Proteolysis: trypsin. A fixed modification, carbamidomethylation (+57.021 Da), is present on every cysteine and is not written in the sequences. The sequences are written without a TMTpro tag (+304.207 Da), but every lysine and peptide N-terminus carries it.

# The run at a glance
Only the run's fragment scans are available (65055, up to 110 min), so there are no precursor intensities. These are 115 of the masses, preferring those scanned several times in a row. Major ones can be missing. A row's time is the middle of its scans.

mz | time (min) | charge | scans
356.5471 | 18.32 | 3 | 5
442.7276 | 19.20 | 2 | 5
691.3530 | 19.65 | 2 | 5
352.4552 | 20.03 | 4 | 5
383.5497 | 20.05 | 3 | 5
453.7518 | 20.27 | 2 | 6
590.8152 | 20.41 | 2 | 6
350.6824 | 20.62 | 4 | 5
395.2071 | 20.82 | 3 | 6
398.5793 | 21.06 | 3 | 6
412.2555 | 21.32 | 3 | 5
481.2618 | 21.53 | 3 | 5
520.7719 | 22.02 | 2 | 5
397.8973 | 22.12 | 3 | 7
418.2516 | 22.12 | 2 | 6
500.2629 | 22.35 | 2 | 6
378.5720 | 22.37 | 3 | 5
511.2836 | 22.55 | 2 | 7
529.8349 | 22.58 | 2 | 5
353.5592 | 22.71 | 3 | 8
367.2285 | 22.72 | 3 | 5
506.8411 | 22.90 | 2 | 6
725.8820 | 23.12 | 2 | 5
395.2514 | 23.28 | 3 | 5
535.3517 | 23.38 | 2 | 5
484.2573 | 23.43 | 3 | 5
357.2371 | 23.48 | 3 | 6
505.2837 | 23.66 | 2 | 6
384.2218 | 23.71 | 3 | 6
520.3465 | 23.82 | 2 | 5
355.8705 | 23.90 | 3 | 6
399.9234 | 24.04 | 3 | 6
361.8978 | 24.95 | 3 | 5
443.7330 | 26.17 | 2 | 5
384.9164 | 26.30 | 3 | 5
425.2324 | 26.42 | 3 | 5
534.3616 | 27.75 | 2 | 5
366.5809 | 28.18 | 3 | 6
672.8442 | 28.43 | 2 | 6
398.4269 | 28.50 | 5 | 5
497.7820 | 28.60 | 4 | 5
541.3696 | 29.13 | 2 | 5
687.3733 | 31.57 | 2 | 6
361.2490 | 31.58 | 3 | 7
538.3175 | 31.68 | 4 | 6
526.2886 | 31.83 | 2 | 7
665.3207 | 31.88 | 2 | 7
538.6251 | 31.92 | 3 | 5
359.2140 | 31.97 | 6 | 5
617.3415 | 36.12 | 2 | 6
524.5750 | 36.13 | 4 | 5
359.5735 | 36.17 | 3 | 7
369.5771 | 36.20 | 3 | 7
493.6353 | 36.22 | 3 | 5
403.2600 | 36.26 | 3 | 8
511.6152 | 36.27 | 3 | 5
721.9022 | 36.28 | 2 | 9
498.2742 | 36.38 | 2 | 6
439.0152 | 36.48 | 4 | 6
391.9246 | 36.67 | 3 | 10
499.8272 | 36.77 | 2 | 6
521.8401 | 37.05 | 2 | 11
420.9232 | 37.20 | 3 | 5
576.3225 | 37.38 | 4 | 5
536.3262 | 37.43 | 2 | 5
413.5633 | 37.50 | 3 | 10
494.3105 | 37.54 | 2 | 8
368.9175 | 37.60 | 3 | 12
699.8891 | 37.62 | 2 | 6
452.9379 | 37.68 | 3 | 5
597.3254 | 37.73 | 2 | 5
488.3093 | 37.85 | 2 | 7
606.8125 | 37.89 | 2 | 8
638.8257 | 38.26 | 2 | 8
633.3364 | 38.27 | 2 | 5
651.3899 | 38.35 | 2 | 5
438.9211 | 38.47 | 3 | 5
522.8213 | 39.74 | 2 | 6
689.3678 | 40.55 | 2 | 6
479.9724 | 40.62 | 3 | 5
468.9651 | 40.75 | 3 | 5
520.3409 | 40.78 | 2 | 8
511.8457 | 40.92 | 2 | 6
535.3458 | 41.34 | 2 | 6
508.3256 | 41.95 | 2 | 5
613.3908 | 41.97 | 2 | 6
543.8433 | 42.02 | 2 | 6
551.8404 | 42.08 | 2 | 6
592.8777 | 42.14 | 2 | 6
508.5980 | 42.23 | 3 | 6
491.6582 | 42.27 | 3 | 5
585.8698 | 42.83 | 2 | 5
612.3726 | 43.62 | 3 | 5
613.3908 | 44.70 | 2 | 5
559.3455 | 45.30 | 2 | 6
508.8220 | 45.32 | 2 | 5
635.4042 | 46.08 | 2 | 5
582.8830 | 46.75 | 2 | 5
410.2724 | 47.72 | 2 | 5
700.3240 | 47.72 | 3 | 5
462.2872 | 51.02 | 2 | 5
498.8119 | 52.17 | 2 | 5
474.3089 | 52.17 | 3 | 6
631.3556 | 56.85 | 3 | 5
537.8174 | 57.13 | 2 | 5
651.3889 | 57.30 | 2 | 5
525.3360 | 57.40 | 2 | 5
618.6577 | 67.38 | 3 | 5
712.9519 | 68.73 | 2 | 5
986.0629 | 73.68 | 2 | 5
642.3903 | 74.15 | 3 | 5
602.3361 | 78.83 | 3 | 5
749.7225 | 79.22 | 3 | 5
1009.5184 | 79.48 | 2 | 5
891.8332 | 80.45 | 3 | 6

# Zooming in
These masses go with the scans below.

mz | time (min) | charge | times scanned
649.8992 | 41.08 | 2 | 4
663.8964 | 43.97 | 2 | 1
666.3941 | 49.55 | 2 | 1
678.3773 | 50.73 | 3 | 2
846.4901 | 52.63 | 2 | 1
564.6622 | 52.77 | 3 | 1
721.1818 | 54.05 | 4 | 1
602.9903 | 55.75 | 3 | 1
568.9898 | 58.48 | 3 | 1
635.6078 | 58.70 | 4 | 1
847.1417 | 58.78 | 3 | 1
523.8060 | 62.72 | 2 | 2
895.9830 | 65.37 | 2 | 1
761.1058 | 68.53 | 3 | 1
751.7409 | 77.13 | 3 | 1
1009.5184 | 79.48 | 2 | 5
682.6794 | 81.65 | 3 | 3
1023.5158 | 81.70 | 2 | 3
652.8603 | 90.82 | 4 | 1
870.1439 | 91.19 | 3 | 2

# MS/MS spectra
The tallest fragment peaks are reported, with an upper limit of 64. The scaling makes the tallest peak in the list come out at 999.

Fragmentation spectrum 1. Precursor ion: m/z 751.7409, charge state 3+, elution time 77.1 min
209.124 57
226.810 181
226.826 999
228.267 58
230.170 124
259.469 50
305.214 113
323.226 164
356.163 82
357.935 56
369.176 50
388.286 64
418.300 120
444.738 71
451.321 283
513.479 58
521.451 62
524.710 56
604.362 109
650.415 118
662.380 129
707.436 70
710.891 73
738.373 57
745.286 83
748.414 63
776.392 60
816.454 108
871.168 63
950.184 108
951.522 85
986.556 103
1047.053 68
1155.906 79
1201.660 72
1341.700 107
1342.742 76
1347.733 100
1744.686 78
Possible sequences: unidentified

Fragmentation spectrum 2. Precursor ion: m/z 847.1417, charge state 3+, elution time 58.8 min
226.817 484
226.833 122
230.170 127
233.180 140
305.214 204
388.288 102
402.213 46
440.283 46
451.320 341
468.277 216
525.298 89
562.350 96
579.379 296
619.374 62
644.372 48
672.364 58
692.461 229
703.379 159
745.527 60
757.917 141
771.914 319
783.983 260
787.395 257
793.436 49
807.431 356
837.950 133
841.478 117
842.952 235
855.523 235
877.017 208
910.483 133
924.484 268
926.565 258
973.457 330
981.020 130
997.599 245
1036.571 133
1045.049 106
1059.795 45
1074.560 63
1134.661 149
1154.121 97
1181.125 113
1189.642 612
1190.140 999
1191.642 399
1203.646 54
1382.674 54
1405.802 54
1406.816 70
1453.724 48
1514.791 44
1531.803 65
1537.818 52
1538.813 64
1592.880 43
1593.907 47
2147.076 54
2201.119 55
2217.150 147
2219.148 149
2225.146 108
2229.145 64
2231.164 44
Possible sequences: {"YGFDADKHAAYIQK": "99%"}
Fragment ions: 305.21 cleaved tag, 440.28 a1, 451.32 y1, 468.28 b1, 525.30 b2, 562.35 y2-17, 579.38 y2, 619.37 internal ADK, 644.37 a3, 672.36 b3, 692.46 y3, 703.38 b7(2+), 771.91 b8(2+), 783.98 y8(2+), 787.40 b4, 807.43 b9(2+), 842.95 b10(2+), 855.52 y4, 877.02 y10(2+), 924.48 b11(2+), 926.57 y5, 973.46 b6, 981.02 b12(2+), 997.60 y6, 1036.57 y13(2+), 1045.05 b13(2+), 1134.66 y7

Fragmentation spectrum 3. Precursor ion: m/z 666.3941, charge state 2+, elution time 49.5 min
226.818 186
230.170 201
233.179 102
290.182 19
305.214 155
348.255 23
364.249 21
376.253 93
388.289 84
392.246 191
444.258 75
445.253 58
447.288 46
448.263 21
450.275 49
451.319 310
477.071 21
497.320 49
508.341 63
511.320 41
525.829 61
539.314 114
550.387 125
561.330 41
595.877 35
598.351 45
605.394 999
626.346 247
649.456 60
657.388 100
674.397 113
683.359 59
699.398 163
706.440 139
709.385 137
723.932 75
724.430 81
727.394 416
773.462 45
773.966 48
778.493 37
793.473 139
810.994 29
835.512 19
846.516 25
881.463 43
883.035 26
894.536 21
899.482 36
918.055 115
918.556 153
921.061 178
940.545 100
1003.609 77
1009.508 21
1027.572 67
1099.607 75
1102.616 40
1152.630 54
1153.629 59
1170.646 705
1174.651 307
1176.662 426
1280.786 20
Possible sequences: {"SFSTPGK": "99%"}
Fragment ions: 305.21 cleaved tag, 364.25 a1, 392.25 b1, 451.32 y1, 508.34 y2, 511.32 a2, 539.31 b2, 598.35 a3, 605.39 y3, 626.35 b3, 657.39 prec-18(2+), 699.40 a4, 706.44 y4, 709.39 b4-18, 727.39 b4, 793.47 y5, 881.46 b6, 940.55 y6
Probable co-eluting peptide: AANKGPAEVVK (3+, m/z 666.08): 447.29 b2, 550.39 y2, 561.33 b3, 649.46 y3, 778.49 y4, 1003.61 y7

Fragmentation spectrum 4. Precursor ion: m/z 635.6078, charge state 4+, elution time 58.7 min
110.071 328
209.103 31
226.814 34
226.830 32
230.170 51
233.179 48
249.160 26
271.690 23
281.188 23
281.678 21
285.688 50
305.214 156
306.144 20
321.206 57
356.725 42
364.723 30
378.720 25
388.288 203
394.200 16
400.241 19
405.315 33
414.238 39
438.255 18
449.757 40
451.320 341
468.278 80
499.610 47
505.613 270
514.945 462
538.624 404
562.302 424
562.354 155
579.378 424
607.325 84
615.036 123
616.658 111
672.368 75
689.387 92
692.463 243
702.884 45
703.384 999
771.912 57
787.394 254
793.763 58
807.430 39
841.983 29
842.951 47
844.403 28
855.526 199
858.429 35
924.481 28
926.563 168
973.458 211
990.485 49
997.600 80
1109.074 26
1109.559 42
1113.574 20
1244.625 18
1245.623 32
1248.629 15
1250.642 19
Same neutral mass as scan 2, in a different charge state and at about the same time. Recurring here: scan 2's b10(2+), b11(2+), y1, y2, y3, y4, y5 and y6.
Possible sequences: {"YGFDADKHAAYIQK": "99%"}
Fragment ions: 110.07 imm(H), 209.10 internal HA, 281.68 y2-17(2+), 305.21 cleaved tag, 306.14 internal AAY, 451.32 y1, 468.28 b1, 514.95 b8(3+), 538.62 b9(3+), 562.30 b10(3+), 562.35 y2-17, 579.38 y2, 616.66 b11(3+), 672.37 b3, 692.46 y3, 703.38 b7(2+), 771.91 b8(2+), 787.39 b4, 807.43 b9(2+), 842.95 b10(2+), 855.53 y4, 858.43 b5, 924.48 b11(2+), 926.56 y5, 973.46 b6, 997.60 y6

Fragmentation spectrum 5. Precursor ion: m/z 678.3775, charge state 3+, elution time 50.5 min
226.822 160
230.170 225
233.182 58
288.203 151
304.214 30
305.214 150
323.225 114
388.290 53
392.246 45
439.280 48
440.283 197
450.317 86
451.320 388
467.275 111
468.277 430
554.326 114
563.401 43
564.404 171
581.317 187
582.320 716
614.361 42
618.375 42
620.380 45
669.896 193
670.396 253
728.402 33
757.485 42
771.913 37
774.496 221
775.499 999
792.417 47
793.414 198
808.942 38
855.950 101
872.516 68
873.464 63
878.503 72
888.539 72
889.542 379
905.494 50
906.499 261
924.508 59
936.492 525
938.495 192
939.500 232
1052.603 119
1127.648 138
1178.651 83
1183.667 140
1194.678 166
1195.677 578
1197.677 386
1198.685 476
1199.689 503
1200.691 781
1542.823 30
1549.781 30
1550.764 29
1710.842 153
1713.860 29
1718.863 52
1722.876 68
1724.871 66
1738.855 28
Possible sequences: no confident match

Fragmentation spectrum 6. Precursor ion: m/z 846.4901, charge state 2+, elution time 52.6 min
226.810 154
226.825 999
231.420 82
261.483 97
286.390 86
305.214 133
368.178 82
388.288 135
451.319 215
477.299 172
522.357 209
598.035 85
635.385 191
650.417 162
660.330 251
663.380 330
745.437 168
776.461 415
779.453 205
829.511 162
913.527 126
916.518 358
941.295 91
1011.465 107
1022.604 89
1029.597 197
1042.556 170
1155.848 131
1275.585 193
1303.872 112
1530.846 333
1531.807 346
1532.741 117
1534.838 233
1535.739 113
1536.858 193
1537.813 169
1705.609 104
Possible sequences: {"TAWIHEQAK": "99%"}
Fragment ions: 305.21 cleaved tag, 451.32 y1, 477.30 b2, 522.36 y2, 635.39 a3, 650.42 y3, 663.38 b3, 776.46 b4, 779.45 y4, 913.53 b5, 916.52 y5, 1029.60 y6, 1042.56 b6

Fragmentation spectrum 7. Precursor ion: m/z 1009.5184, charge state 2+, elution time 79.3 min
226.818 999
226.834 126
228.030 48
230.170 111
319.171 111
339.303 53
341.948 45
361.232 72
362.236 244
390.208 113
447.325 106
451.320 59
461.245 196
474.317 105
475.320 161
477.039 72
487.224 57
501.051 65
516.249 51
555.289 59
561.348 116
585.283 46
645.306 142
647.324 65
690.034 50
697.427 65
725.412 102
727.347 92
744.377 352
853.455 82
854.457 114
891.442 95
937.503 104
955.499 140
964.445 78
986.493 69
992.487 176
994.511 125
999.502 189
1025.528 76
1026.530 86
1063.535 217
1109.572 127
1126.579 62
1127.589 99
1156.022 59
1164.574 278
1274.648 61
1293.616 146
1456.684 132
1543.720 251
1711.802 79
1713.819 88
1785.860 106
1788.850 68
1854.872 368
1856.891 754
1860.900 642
Possible sequences: {"GISYETATFPWAASGR": "99%"}
Fragment ions: 319.17 y3, 362.24 b1, 390.21 y4, 447.33 a2, 461.25 y5, 475.32 b2, 647.32 y6, 725.41 b4, 727.35 y7-17, 744.38 y7, 854.46 b5, 891.44 y8, 937.50 b6-18, 955.50 b6, 992.49 y9, 1026.53 b7, 1063.54 y10, 1109.57 b8-18, 1127.59 b8, 1164.57 y11, 1274.65 b9, 1293.62 y12, 1456.68 y13, 1543.72 y14

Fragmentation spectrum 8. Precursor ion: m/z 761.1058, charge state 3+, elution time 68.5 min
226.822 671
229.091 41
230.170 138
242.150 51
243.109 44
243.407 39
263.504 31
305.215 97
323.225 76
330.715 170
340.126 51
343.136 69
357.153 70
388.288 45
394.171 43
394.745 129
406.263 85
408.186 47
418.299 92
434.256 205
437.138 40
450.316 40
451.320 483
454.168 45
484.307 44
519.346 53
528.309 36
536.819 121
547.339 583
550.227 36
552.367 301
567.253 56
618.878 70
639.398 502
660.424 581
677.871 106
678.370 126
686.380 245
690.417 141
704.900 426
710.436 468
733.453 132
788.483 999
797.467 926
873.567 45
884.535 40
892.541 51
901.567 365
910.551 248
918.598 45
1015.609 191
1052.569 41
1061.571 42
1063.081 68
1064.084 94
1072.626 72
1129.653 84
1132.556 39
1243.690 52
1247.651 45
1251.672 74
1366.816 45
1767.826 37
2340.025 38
Possible sequences: {"EILQINGGNQLSASTK": "99%"}
Fragment ions: 229.09 internal NGG, 242.15 internal LQ, 243.11 internal NQ, 305.22 cleaved tag, 343.14 internal NGGN, 357.15 internal GGNQ, 406.26 a1, 434.26 b1, 451.32 y1, 519.35 a2, 547.34 b2, 552.37 y2, 639.40 y3, 660.42 b3, 710.44 y4, 788.48 b4, 797.47 y5, 873.57 a5, 884.54 b5-17, 892.54 y6-18, 901.57 b5, 910.55 y6, 1015.61 b6, 1072.63 b7, 1129.65 b8, 1243.69 b9

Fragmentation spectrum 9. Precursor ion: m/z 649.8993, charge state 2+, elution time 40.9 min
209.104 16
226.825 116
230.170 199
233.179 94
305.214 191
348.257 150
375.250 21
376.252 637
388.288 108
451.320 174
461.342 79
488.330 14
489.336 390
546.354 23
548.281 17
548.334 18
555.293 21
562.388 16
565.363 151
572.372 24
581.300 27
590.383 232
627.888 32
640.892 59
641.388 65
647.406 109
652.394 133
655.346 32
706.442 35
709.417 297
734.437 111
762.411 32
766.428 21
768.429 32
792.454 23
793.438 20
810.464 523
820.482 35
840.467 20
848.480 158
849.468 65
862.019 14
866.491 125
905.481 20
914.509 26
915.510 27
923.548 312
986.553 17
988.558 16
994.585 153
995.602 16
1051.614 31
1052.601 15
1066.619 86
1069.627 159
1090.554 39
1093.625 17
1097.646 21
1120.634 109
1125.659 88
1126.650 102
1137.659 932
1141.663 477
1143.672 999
Possible sequences: {"AITGSNK": "99%"}
Fragment ions: 305.21 cleaved tag, 348.26 a1, 376.25 b1, 451.32 y1, 461.34 a2, 489.34 b2, 548.33 y2-17, 562.39 a3, 565.36 y2, 572.37 b3-18, 590.38 b3, 640.89 prec-18(2+), 641.39 prec-17(2+), 647.41 b4, 652.39 y3, 706.44 a5, 709.42 y4, 734.44 b5, 792.45 y5-18, 793.44 y5-17, 810.46 y5, 820.48 a6, 848.48 b6, 923.55 y6

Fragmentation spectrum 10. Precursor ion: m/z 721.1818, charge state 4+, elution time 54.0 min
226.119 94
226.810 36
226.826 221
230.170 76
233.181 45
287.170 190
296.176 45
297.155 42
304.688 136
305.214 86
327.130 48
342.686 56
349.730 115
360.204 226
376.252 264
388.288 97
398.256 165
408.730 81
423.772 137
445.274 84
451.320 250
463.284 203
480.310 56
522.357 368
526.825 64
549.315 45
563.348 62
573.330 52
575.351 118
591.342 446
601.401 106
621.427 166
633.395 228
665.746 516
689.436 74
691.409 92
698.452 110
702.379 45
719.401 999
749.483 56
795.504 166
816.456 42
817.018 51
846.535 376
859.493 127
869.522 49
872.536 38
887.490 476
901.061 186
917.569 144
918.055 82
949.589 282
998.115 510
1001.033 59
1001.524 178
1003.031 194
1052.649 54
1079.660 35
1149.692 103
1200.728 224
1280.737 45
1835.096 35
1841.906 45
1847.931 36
Possible sequences: {"ASQQPAPPPAKPSVAPQVAK": "99%"}
Fragment ions: 226.12 internal QP, 297.16 internal QPA, 305.21 cleaved tag, 376.25 b1, 423.77 y5(2+), 445.27 b2-18, 451.32 y1, 463.28 b2, 522.36 y2, 563.35 a3, 573.33 b3-18, 591.34 b3, 601.40 internal PAK, 621.43 y3, 633.40 y13(3+), 665.75 y14(3+), 691.41 a4, 698.45 internal PPAK, 702.38 b4-17, 719.40 b4, 749.48 y4, 795.50 internal PPPAK, 816.46 b5, 817.02 y10(2+), 846.54 y5, 859.49 a6, 887.49 b6, 901.06 y12(2+), 917.57 y6, 949.59 y13(2+), 998.12 y14(2+), 1200.73 y9

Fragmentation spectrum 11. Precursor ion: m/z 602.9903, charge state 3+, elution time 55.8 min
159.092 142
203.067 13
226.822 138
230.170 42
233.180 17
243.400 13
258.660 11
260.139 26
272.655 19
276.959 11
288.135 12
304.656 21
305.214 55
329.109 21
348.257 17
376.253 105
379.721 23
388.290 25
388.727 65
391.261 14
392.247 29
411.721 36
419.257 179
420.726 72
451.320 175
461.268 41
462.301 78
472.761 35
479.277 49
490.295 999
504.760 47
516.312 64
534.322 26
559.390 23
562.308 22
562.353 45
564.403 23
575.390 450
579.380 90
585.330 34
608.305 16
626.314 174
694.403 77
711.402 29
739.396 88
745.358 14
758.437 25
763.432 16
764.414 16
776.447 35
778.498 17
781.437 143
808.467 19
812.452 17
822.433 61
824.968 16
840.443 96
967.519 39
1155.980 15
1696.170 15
Possible sequences: {"SSM[Oxidation]ITWSDQK": "99%"}
Fragment ions: 159.09 imm(W), 305.21 cleaved tag, 392.25 b1, 451.32 y1, 461.27 b2-18, 479.28 b2, 562.35 y2-17, 579.38 y2, 608.31 b3-18, 626.31 b3, 694.40 y3, 711.40 a4, 739.40 b4, 763.43 y4-18, 764.41 y4-17, 776.45 b5-64, 781.44 y4, 812.45 a5, 822.43 b5-18, 840.44 b5, 967.52 y5

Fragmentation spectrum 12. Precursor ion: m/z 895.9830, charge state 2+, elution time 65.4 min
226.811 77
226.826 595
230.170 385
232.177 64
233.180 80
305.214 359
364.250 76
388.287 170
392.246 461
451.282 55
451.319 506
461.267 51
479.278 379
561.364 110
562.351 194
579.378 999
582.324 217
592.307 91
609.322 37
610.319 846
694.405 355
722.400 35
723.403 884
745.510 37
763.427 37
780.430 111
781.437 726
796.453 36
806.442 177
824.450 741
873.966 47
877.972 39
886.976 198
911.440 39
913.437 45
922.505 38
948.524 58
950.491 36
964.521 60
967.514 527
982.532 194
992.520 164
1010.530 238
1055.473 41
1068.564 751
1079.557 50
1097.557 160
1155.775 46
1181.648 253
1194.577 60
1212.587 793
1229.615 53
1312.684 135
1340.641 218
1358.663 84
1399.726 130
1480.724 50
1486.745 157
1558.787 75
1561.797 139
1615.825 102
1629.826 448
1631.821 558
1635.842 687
Against scan 11, this peptide measures about 16.00 Da lighter. Shared peaks include scan 11's b1, b2, y1, y2, y3, y4 and y5. Shifted by that mass: that scan's b3 to 610.32, b4 to 723.40, b5 to 824.45.
Possible sequences: {"SSMITWSDQK": "99%"}
Fragment ions: 305.21 cleaved tag, 364.25 a1, 392.25 b1, 451.28 a2, 451.32 y1, 461.27 b2-18, 479.28 b2, 561.36 y2-18, 562.35 y2-17, 579.38 y2, 582.32 a3, 592.31 b3-18, 610.32 b3, 694.41 y3, 723.40 b4, 763.43 y4-18, 781.44 y4, 796.45 a5, 806.44 b5-18, 824.45 b5, 886.98 prec-18(2+), 950.49 y5-17, 967.51 y5, 982.53 a6, 992.52 b6-18, 1010.53 b6, 1068.56 y6, 1079.56 b7-18, 1097.56 b7, 1181.65 y7, 1194.58 b8-18, 1212.59 b8, 1312.68 y8, 1340.64 b9, 1399.73 y9

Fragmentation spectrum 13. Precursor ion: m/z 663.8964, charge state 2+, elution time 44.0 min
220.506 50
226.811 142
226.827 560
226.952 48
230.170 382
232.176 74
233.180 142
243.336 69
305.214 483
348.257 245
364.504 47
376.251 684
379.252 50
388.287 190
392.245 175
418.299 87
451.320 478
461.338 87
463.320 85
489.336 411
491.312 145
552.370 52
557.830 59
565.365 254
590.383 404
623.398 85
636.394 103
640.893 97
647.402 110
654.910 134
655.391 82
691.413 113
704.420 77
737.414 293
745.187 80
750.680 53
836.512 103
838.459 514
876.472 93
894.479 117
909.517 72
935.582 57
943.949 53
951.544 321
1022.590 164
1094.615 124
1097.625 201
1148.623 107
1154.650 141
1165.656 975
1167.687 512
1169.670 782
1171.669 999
Relative to scan 9, this peptide measures about 27.99 Da heavier. Shared peaks include scan 9's b1, b2, b3, b4, y1 and y2. Shifted by that mass: scan 9's b6 to 876.47, y4 to 737.41, y5 to 838.46, y6 to 951.54.
Possible sequences: {"AITGS[Formyl]NK": "90%"}
Fragment ions: 305.21 cleaved tag, 348.26 a1, 376.25 b1, 451.32 y1, 461.34 a2, 489.34 b2, 565.37 y2, 590.38 b3, 647.40 b4, 737.41 y4, 838.46 y5, 876.47 b6, 951.54 y6

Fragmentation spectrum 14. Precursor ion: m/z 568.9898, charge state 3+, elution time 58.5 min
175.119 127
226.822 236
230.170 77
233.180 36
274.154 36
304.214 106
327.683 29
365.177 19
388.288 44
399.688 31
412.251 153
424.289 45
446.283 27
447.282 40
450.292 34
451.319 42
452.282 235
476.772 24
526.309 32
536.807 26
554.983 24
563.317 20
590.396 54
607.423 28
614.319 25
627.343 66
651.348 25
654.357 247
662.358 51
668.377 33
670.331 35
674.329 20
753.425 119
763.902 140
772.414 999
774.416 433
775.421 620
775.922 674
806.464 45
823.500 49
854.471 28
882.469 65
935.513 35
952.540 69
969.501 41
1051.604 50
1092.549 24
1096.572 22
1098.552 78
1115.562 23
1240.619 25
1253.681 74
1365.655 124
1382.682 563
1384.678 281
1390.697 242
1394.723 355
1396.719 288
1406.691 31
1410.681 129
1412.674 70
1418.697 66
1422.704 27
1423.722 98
Possible sequences: {"FW[Oxidation]VESEKR": "90%"}
Fragment ions: 175.12 y1, 304.21 y2(2+), 412.25 y4(2+), 424.29 a1, 452.28 b1, 476.77 y5(2+), 526.31 y6(2+), 563.32 prec-17(3+), 590.40 y2-17, 607.42 y2, 627.34 y7(2+), 654.36 b2, 753.43 b3, 806.46 y4-17, 823.50 y4, 854.47 a4, 882.47 b4, 935.51 y5-17, 952.54 y5, 969.50 b5, 1051.60 y6, 1098.55 b6, 1253.68 y7

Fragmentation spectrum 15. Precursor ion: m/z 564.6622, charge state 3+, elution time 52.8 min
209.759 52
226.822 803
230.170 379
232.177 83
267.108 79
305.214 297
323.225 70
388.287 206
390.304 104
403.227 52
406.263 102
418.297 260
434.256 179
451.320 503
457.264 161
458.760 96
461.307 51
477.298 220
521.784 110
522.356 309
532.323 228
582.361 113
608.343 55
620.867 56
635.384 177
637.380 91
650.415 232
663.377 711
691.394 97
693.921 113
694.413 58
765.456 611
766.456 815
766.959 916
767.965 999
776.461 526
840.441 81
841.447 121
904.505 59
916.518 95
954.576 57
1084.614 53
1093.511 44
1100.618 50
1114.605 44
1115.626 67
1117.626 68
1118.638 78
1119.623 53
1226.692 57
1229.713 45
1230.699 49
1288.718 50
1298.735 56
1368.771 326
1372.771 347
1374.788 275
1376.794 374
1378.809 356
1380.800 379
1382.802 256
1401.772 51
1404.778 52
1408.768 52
Same neutral mass as scan 6, in a different charge state and at about the same time. The peaks in common include that scan's b2, b3, b4, y1, y2, y3 and y5.
Possible sequences: {"TAWIHEQAK": "99%"}
Fragment ions: 305.21 cleaved tag, 406.26 b1, 451.32 y1, 457.26 b5(2+), 458.76 y5(2+), 477.30 b2, 521.78 b6(2+), 522.36 y2, 608.34 y7(2+), 635.38 a3, 650.42 y3, 663.38 b3, 776.46 b4, 916.52 y5

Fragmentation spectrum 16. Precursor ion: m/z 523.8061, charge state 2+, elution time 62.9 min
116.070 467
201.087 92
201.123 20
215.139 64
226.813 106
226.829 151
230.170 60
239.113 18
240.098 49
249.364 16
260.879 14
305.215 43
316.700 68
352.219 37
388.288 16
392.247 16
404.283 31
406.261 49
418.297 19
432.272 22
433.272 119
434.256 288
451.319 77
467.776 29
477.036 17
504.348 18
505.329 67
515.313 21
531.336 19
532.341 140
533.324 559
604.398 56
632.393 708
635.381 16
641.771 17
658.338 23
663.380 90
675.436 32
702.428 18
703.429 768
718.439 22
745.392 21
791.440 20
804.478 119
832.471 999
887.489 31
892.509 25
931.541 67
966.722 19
Possible sequences: {"EVVAEVP": "80%"}
Fragment ions: 116.07 y1, 201.09 internal AE, 215.14 y2, 305.22 cleaved tag, 406.26 a1, 434.26 b1, 505.33 a2, 515.31 b2-18, 533.32 b2, 604.40 a3, 632.39 b3, 675.44 a4, 703.43 b4, 804.48 a5, 832.47 b5, 931.54 b6

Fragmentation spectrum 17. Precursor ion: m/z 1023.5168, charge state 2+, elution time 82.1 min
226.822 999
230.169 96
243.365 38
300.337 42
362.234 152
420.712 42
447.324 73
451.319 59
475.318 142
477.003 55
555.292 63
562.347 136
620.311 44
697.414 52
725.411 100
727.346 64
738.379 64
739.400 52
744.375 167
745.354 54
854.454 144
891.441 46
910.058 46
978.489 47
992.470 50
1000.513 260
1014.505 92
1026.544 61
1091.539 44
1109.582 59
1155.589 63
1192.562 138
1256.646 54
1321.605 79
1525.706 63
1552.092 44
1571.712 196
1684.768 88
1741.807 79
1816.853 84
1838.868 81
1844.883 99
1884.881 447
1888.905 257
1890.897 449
Relative to scan 7, this peptide measures about 28.00 Da heavier. Shared peaks include scan 7's b1, b2, b4, b5, b7, y7 and y8. Moved by the same mass: scan 7's b8 to 1155.59, y10 to 1091.54, y11 to 1192.56, y12 to 1321.61, y14 to 1571.71.
Possible sequences: {"GISYETAT[Formyl]FPWAASGR": "85%"}
Fragment ions: 362.23 b1, 447.32 a2, 475.32 b2, 562.35 b3, 697.41 a4, 725.41 b4, 727.35 y7-17, 744.38 y7, 854.45 b5, 891.44 y8, 1014.51 prec-18(2+), 1026.54 b7, 1091.54 y10, 1155.59 b8, 1192.56 y11, 1321.61 y12, 1571.71 y14, 1684.77 y15

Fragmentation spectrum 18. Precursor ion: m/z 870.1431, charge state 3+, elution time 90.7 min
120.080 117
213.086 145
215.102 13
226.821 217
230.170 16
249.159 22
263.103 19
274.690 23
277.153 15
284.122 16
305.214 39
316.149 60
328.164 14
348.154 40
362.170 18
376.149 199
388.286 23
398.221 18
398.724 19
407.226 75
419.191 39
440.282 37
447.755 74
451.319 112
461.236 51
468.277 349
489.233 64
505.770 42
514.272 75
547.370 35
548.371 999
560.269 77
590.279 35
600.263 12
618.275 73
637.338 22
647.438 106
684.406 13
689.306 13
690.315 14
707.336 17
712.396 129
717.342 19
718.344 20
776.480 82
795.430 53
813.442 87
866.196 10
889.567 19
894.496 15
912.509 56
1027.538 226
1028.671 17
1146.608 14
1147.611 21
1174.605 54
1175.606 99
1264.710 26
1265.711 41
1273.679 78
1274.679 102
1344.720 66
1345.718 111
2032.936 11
Possible sequences: {"YPFTVDFVAPDYIEVPK": "99%"}
Fragment ions: 120.08 imm(F), 213.09 internal PD, 215.10 internal VD, 249.16 internal YI-28, 263.10 internal DF, 274.69 y2(2+), 277.15 internal YI, 284.12 internal APD, 305.21 cleaved tag, 316.15 internal TVD, 362.17 internal VDF, 376.15 internal PDY, 440.28 a1, 451.32 y1, 461.24 internal VDFV, 468.28 b1, 489.23 internal PDYI, 548.37 y2, 560.27 internal PFTVD, 618.28 internal PDYIE, 647.44 y3, 684.41 a3, 707.34 internal PFTVDF, 712.40 b3, 717.34 internal PDYIEV, 776.48 y4, 795.43 b4-18, 813.44 b4, 889.57 y5, 894.50 b5-18, 912.51 b5, 1027.54 b6, 1146.61 a7, 1174.61 b7, 1264.71 y8, 1273.68 b8, 1274.68 b8 M+1, 1344.72 b9

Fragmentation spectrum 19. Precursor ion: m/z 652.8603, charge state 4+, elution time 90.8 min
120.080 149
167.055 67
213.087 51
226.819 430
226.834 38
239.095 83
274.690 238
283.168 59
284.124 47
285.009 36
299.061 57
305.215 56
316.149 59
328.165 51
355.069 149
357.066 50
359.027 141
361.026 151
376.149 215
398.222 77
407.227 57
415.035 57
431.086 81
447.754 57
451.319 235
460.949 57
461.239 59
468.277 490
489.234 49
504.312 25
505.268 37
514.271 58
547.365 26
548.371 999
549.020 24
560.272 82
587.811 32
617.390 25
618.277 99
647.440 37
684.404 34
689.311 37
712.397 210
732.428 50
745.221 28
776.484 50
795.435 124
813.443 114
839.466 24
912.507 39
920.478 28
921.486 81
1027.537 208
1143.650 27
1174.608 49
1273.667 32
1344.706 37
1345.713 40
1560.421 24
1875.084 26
Same neutral mass as scan 18, in a different charge state and at about the same time. The peaks in common include that scan's b7, b8, b9, y1, y2, y2(2+), y3 and y4.
Possible sequences: {"YPFTVDFVAPDYIEVPK": "99%"}
Fragment ions: 120.08 imm(F), 213.09 internal PD, 274.69 y2(2+), 284.12 internal APD, 305.22 cleaved tag, 316.15 internal TVD, 376.15 internal PDY, 451.32 y1, 461.24 internal VDFV, 468.28 b1, 489.23 internal PDYI, 505.27 internal YIEV, 548.37 y2, 560.27 internal PFTVD, 618.28 internal PDYIE, 647.44 y3, 684.40 a3, 712.40 b3, 776.48 y4, 795.44 b4-18, 813.44 b4, 912.51 b5, 1027.54 b6, 1174.61 b7, 1273.67 b8, 1344.71 b9, 1345.71 b9 M+1

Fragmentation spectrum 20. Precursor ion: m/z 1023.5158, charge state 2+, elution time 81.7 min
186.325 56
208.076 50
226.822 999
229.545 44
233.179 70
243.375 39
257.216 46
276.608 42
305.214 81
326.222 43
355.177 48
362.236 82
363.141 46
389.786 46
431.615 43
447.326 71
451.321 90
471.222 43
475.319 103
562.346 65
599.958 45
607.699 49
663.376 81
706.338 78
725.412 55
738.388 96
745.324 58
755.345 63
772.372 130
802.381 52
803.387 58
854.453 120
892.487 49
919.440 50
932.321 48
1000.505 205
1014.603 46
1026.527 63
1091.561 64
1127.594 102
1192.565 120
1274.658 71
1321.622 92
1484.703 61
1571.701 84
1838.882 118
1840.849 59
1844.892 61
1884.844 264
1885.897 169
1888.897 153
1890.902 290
Same precursor as scan 17 and at about the same time. A modification may sit on another residue here, which would move the fragments between the two sites. Recurring here: scan 17's b2, b3, b4, b5, b7, y11, y12 and y14.
Possible sequences: {"GISYETATFPWAAS[Formyl]GR": "80%"}
Fragment ions: 305.21 cleaved tag, 355.18 internal PWA, 362.24 b1, 447.33 a2, 471.22 y5-18, 475.32 b2, 562.35 b3, 725.41 b4, 755.35 y7-17, 772.37 y7, 854.45 b5, 919.44 y8, 1026.53 b7, 1127.59 b8, 1192.57 y11, 1274.66 b9, 1321.62 y12, 1484.70 y13, 1571.70 y14

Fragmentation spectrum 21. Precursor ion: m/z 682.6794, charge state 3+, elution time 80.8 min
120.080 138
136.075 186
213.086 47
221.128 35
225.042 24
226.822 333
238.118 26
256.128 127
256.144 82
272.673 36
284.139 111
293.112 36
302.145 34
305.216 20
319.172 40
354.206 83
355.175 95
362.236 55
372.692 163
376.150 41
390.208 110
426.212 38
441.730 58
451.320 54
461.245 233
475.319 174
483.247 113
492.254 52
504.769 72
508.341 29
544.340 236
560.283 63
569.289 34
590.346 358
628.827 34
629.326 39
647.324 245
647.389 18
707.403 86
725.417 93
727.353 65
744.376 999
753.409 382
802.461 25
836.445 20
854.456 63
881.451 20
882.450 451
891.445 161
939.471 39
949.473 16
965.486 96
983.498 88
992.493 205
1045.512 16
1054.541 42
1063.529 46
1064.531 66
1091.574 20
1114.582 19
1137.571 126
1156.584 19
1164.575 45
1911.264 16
The same neutral mass as scan 17, at another charge. A modification may sit on another residue here, which would move the fragments between the two sites. The peaks in common include scan 17's b1, b2, y7 and y8.
Possible sequences: {"GIS[Formyl]YETATFPWAASGR": "85%"}
Fragment ions: 120.08 imm(F), 136.08 imm(Y), 256.14 internal PW-28, 284.14 internal PW, 293.11 internal YE, 302.15 y3-17, 305.22 cleaved tag, 319.17 y3, 355.18 internal PWA, 362.24 b1, 372.69 y7(2+), 390.21 y4, 426.21 internal PWAA, 461.25 y5, 475.32 b2, 590.35 b3, 647.32 y6, 725.42 a4, 727.35 y7-17, 744.38 y7, 753.41 b4, 854.46 a5, 882.45 b5, 891.45 y8, 965.49 b6-18, 983.50 b6, 992.49 y9, 1045.51 y10-18, 1054.54 b7, 1063.53 y10, 1137.57 b8-18, 1164.58 y11

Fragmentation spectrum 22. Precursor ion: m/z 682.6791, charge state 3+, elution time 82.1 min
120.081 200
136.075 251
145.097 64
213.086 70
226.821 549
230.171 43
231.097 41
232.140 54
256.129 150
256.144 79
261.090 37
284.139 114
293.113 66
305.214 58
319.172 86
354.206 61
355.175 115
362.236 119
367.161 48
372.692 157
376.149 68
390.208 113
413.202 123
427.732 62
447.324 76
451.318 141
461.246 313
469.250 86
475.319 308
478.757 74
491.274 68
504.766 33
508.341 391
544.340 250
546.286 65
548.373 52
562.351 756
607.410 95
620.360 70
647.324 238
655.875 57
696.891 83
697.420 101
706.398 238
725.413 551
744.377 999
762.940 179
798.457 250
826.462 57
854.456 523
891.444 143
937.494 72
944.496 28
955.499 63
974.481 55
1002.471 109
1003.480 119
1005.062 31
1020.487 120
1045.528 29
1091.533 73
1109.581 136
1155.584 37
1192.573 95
The same precursor as scan 21. A modification may sit on another residue here, which would move the fragments between the two sites. The peaks in common include scan 21's b2, y3, y4, y5, y6, y7, y7(2+) and y8.
Possible sequences: {"GISYETAT[Formyl]FPWAASGR": "90%"}
Fragment ions: 120.08 imm(F), 136.08 imm(Y), 213.09 internal ET-18, 231.10 internal ET, 232.14 y2, 256.14 internal PW-28, 284.14 internal PW, 293.11 internal YE, 305.21 cleaved tag, 319.17 y3, 355.18 internal PWA, 362.24 b1, 372.69 y7(2+), 390.21 y4, 447.32 a2, 461.25 y5, 475.32 b2, 544.34 b3-18, 562.35 b3, 647.32 y6, 697.42 a4, 725.41 b4, 744.38 y7, 826.46 a5, 854.46 b5, 891.44 y8, 937.49 b6-18, 955.50 b6, 1002.47 y9-18, 1003.48 y9-18 M+1, 1020.49 y9, 1091.53 y10, 1155.58 b8, 1192.57 y11

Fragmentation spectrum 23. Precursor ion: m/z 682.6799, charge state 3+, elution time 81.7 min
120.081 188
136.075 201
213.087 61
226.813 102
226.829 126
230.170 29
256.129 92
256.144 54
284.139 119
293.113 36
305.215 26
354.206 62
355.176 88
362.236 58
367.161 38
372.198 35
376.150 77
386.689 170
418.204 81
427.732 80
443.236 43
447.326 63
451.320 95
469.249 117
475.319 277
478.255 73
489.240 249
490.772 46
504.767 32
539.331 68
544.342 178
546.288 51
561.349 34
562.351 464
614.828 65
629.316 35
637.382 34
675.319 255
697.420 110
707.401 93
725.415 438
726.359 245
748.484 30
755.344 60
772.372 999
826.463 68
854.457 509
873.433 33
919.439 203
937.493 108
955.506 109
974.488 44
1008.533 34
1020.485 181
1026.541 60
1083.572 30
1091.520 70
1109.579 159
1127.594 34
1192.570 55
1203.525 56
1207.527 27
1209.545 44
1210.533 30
Same neutral mass as scan 17, in a different charge state and at about the same time. A modification may sit on another residue here, which would move the fragments between the two sites. The peaks in common include scan 17's b1, b2, b3, b4, b5, b7, y10 and y11.
Possible sequences: {"GISYETATFPWAAS[Formyl]GR": "85%"}
Fragment ions: 120.08 imm(F), 136.08 imm(Y), 256.14 internal PW-28, 284.14 internal PW, 293.11 internal YE, 305.22 cleaved tag, 355.18 internal PWA, 362.24 b1, 386.69 y7(2+), 418.20 y4, 447.33 a2, 475.32 b2, 489.24 y5, 544.34 b3-18, 562.35 b3, 675.32 y6, 697.42 a4, 707.40 b4-18, 725.42 b4, 755.34 y7-17, 772.37 y7, 826.46 a5, 854.46 b5, 919.44 y8, 937.49 b6-18, 955.51 b6, 1008.53 b7-18, 1020.49 y9, 1026.54 b7, 1091.52 y10, 1109.58 b8-18, 1127.59 b8, 1192.57 y11

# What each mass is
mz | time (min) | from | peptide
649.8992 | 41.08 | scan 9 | AITGSNK
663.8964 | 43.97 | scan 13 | AITGS[Formyl]NK
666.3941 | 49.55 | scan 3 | SFSTPGK
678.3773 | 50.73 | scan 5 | unlabelled
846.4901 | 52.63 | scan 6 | TAWIHEQAK
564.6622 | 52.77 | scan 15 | TAWIHEQAK
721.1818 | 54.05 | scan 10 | ASQQPAPPPAKPSVAPQVAK
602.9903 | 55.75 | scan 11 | SSM[Oxidation]ITWSDQK
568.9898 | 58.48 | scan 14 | FW[Oxidation]VESEKR
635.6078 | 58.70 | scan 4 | YGFDADKHAAYIQK
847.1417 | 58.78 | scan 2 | YGFDADKHAAYIQK
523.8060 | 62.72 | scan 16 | EVVAEVP (uncertain)
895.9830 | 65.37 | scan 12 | SSMITWSDQK
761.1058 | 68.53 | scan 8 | EILQINGGNQLSASTK
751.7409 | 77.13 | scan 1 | unlabelled
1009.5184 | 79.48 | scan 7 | GISYETATFPWAASGR
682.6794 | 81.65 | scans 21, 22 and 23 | GISYETAT[Formyl]FPWAASGR
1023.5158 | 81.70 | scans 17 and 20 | GISYETAT[Formyl]FPWAASGR
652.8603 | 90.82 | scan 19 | YPFTVDFVAPDYIEVPK
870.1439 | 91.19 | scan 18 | YPFTVDFVAPDYIEVPK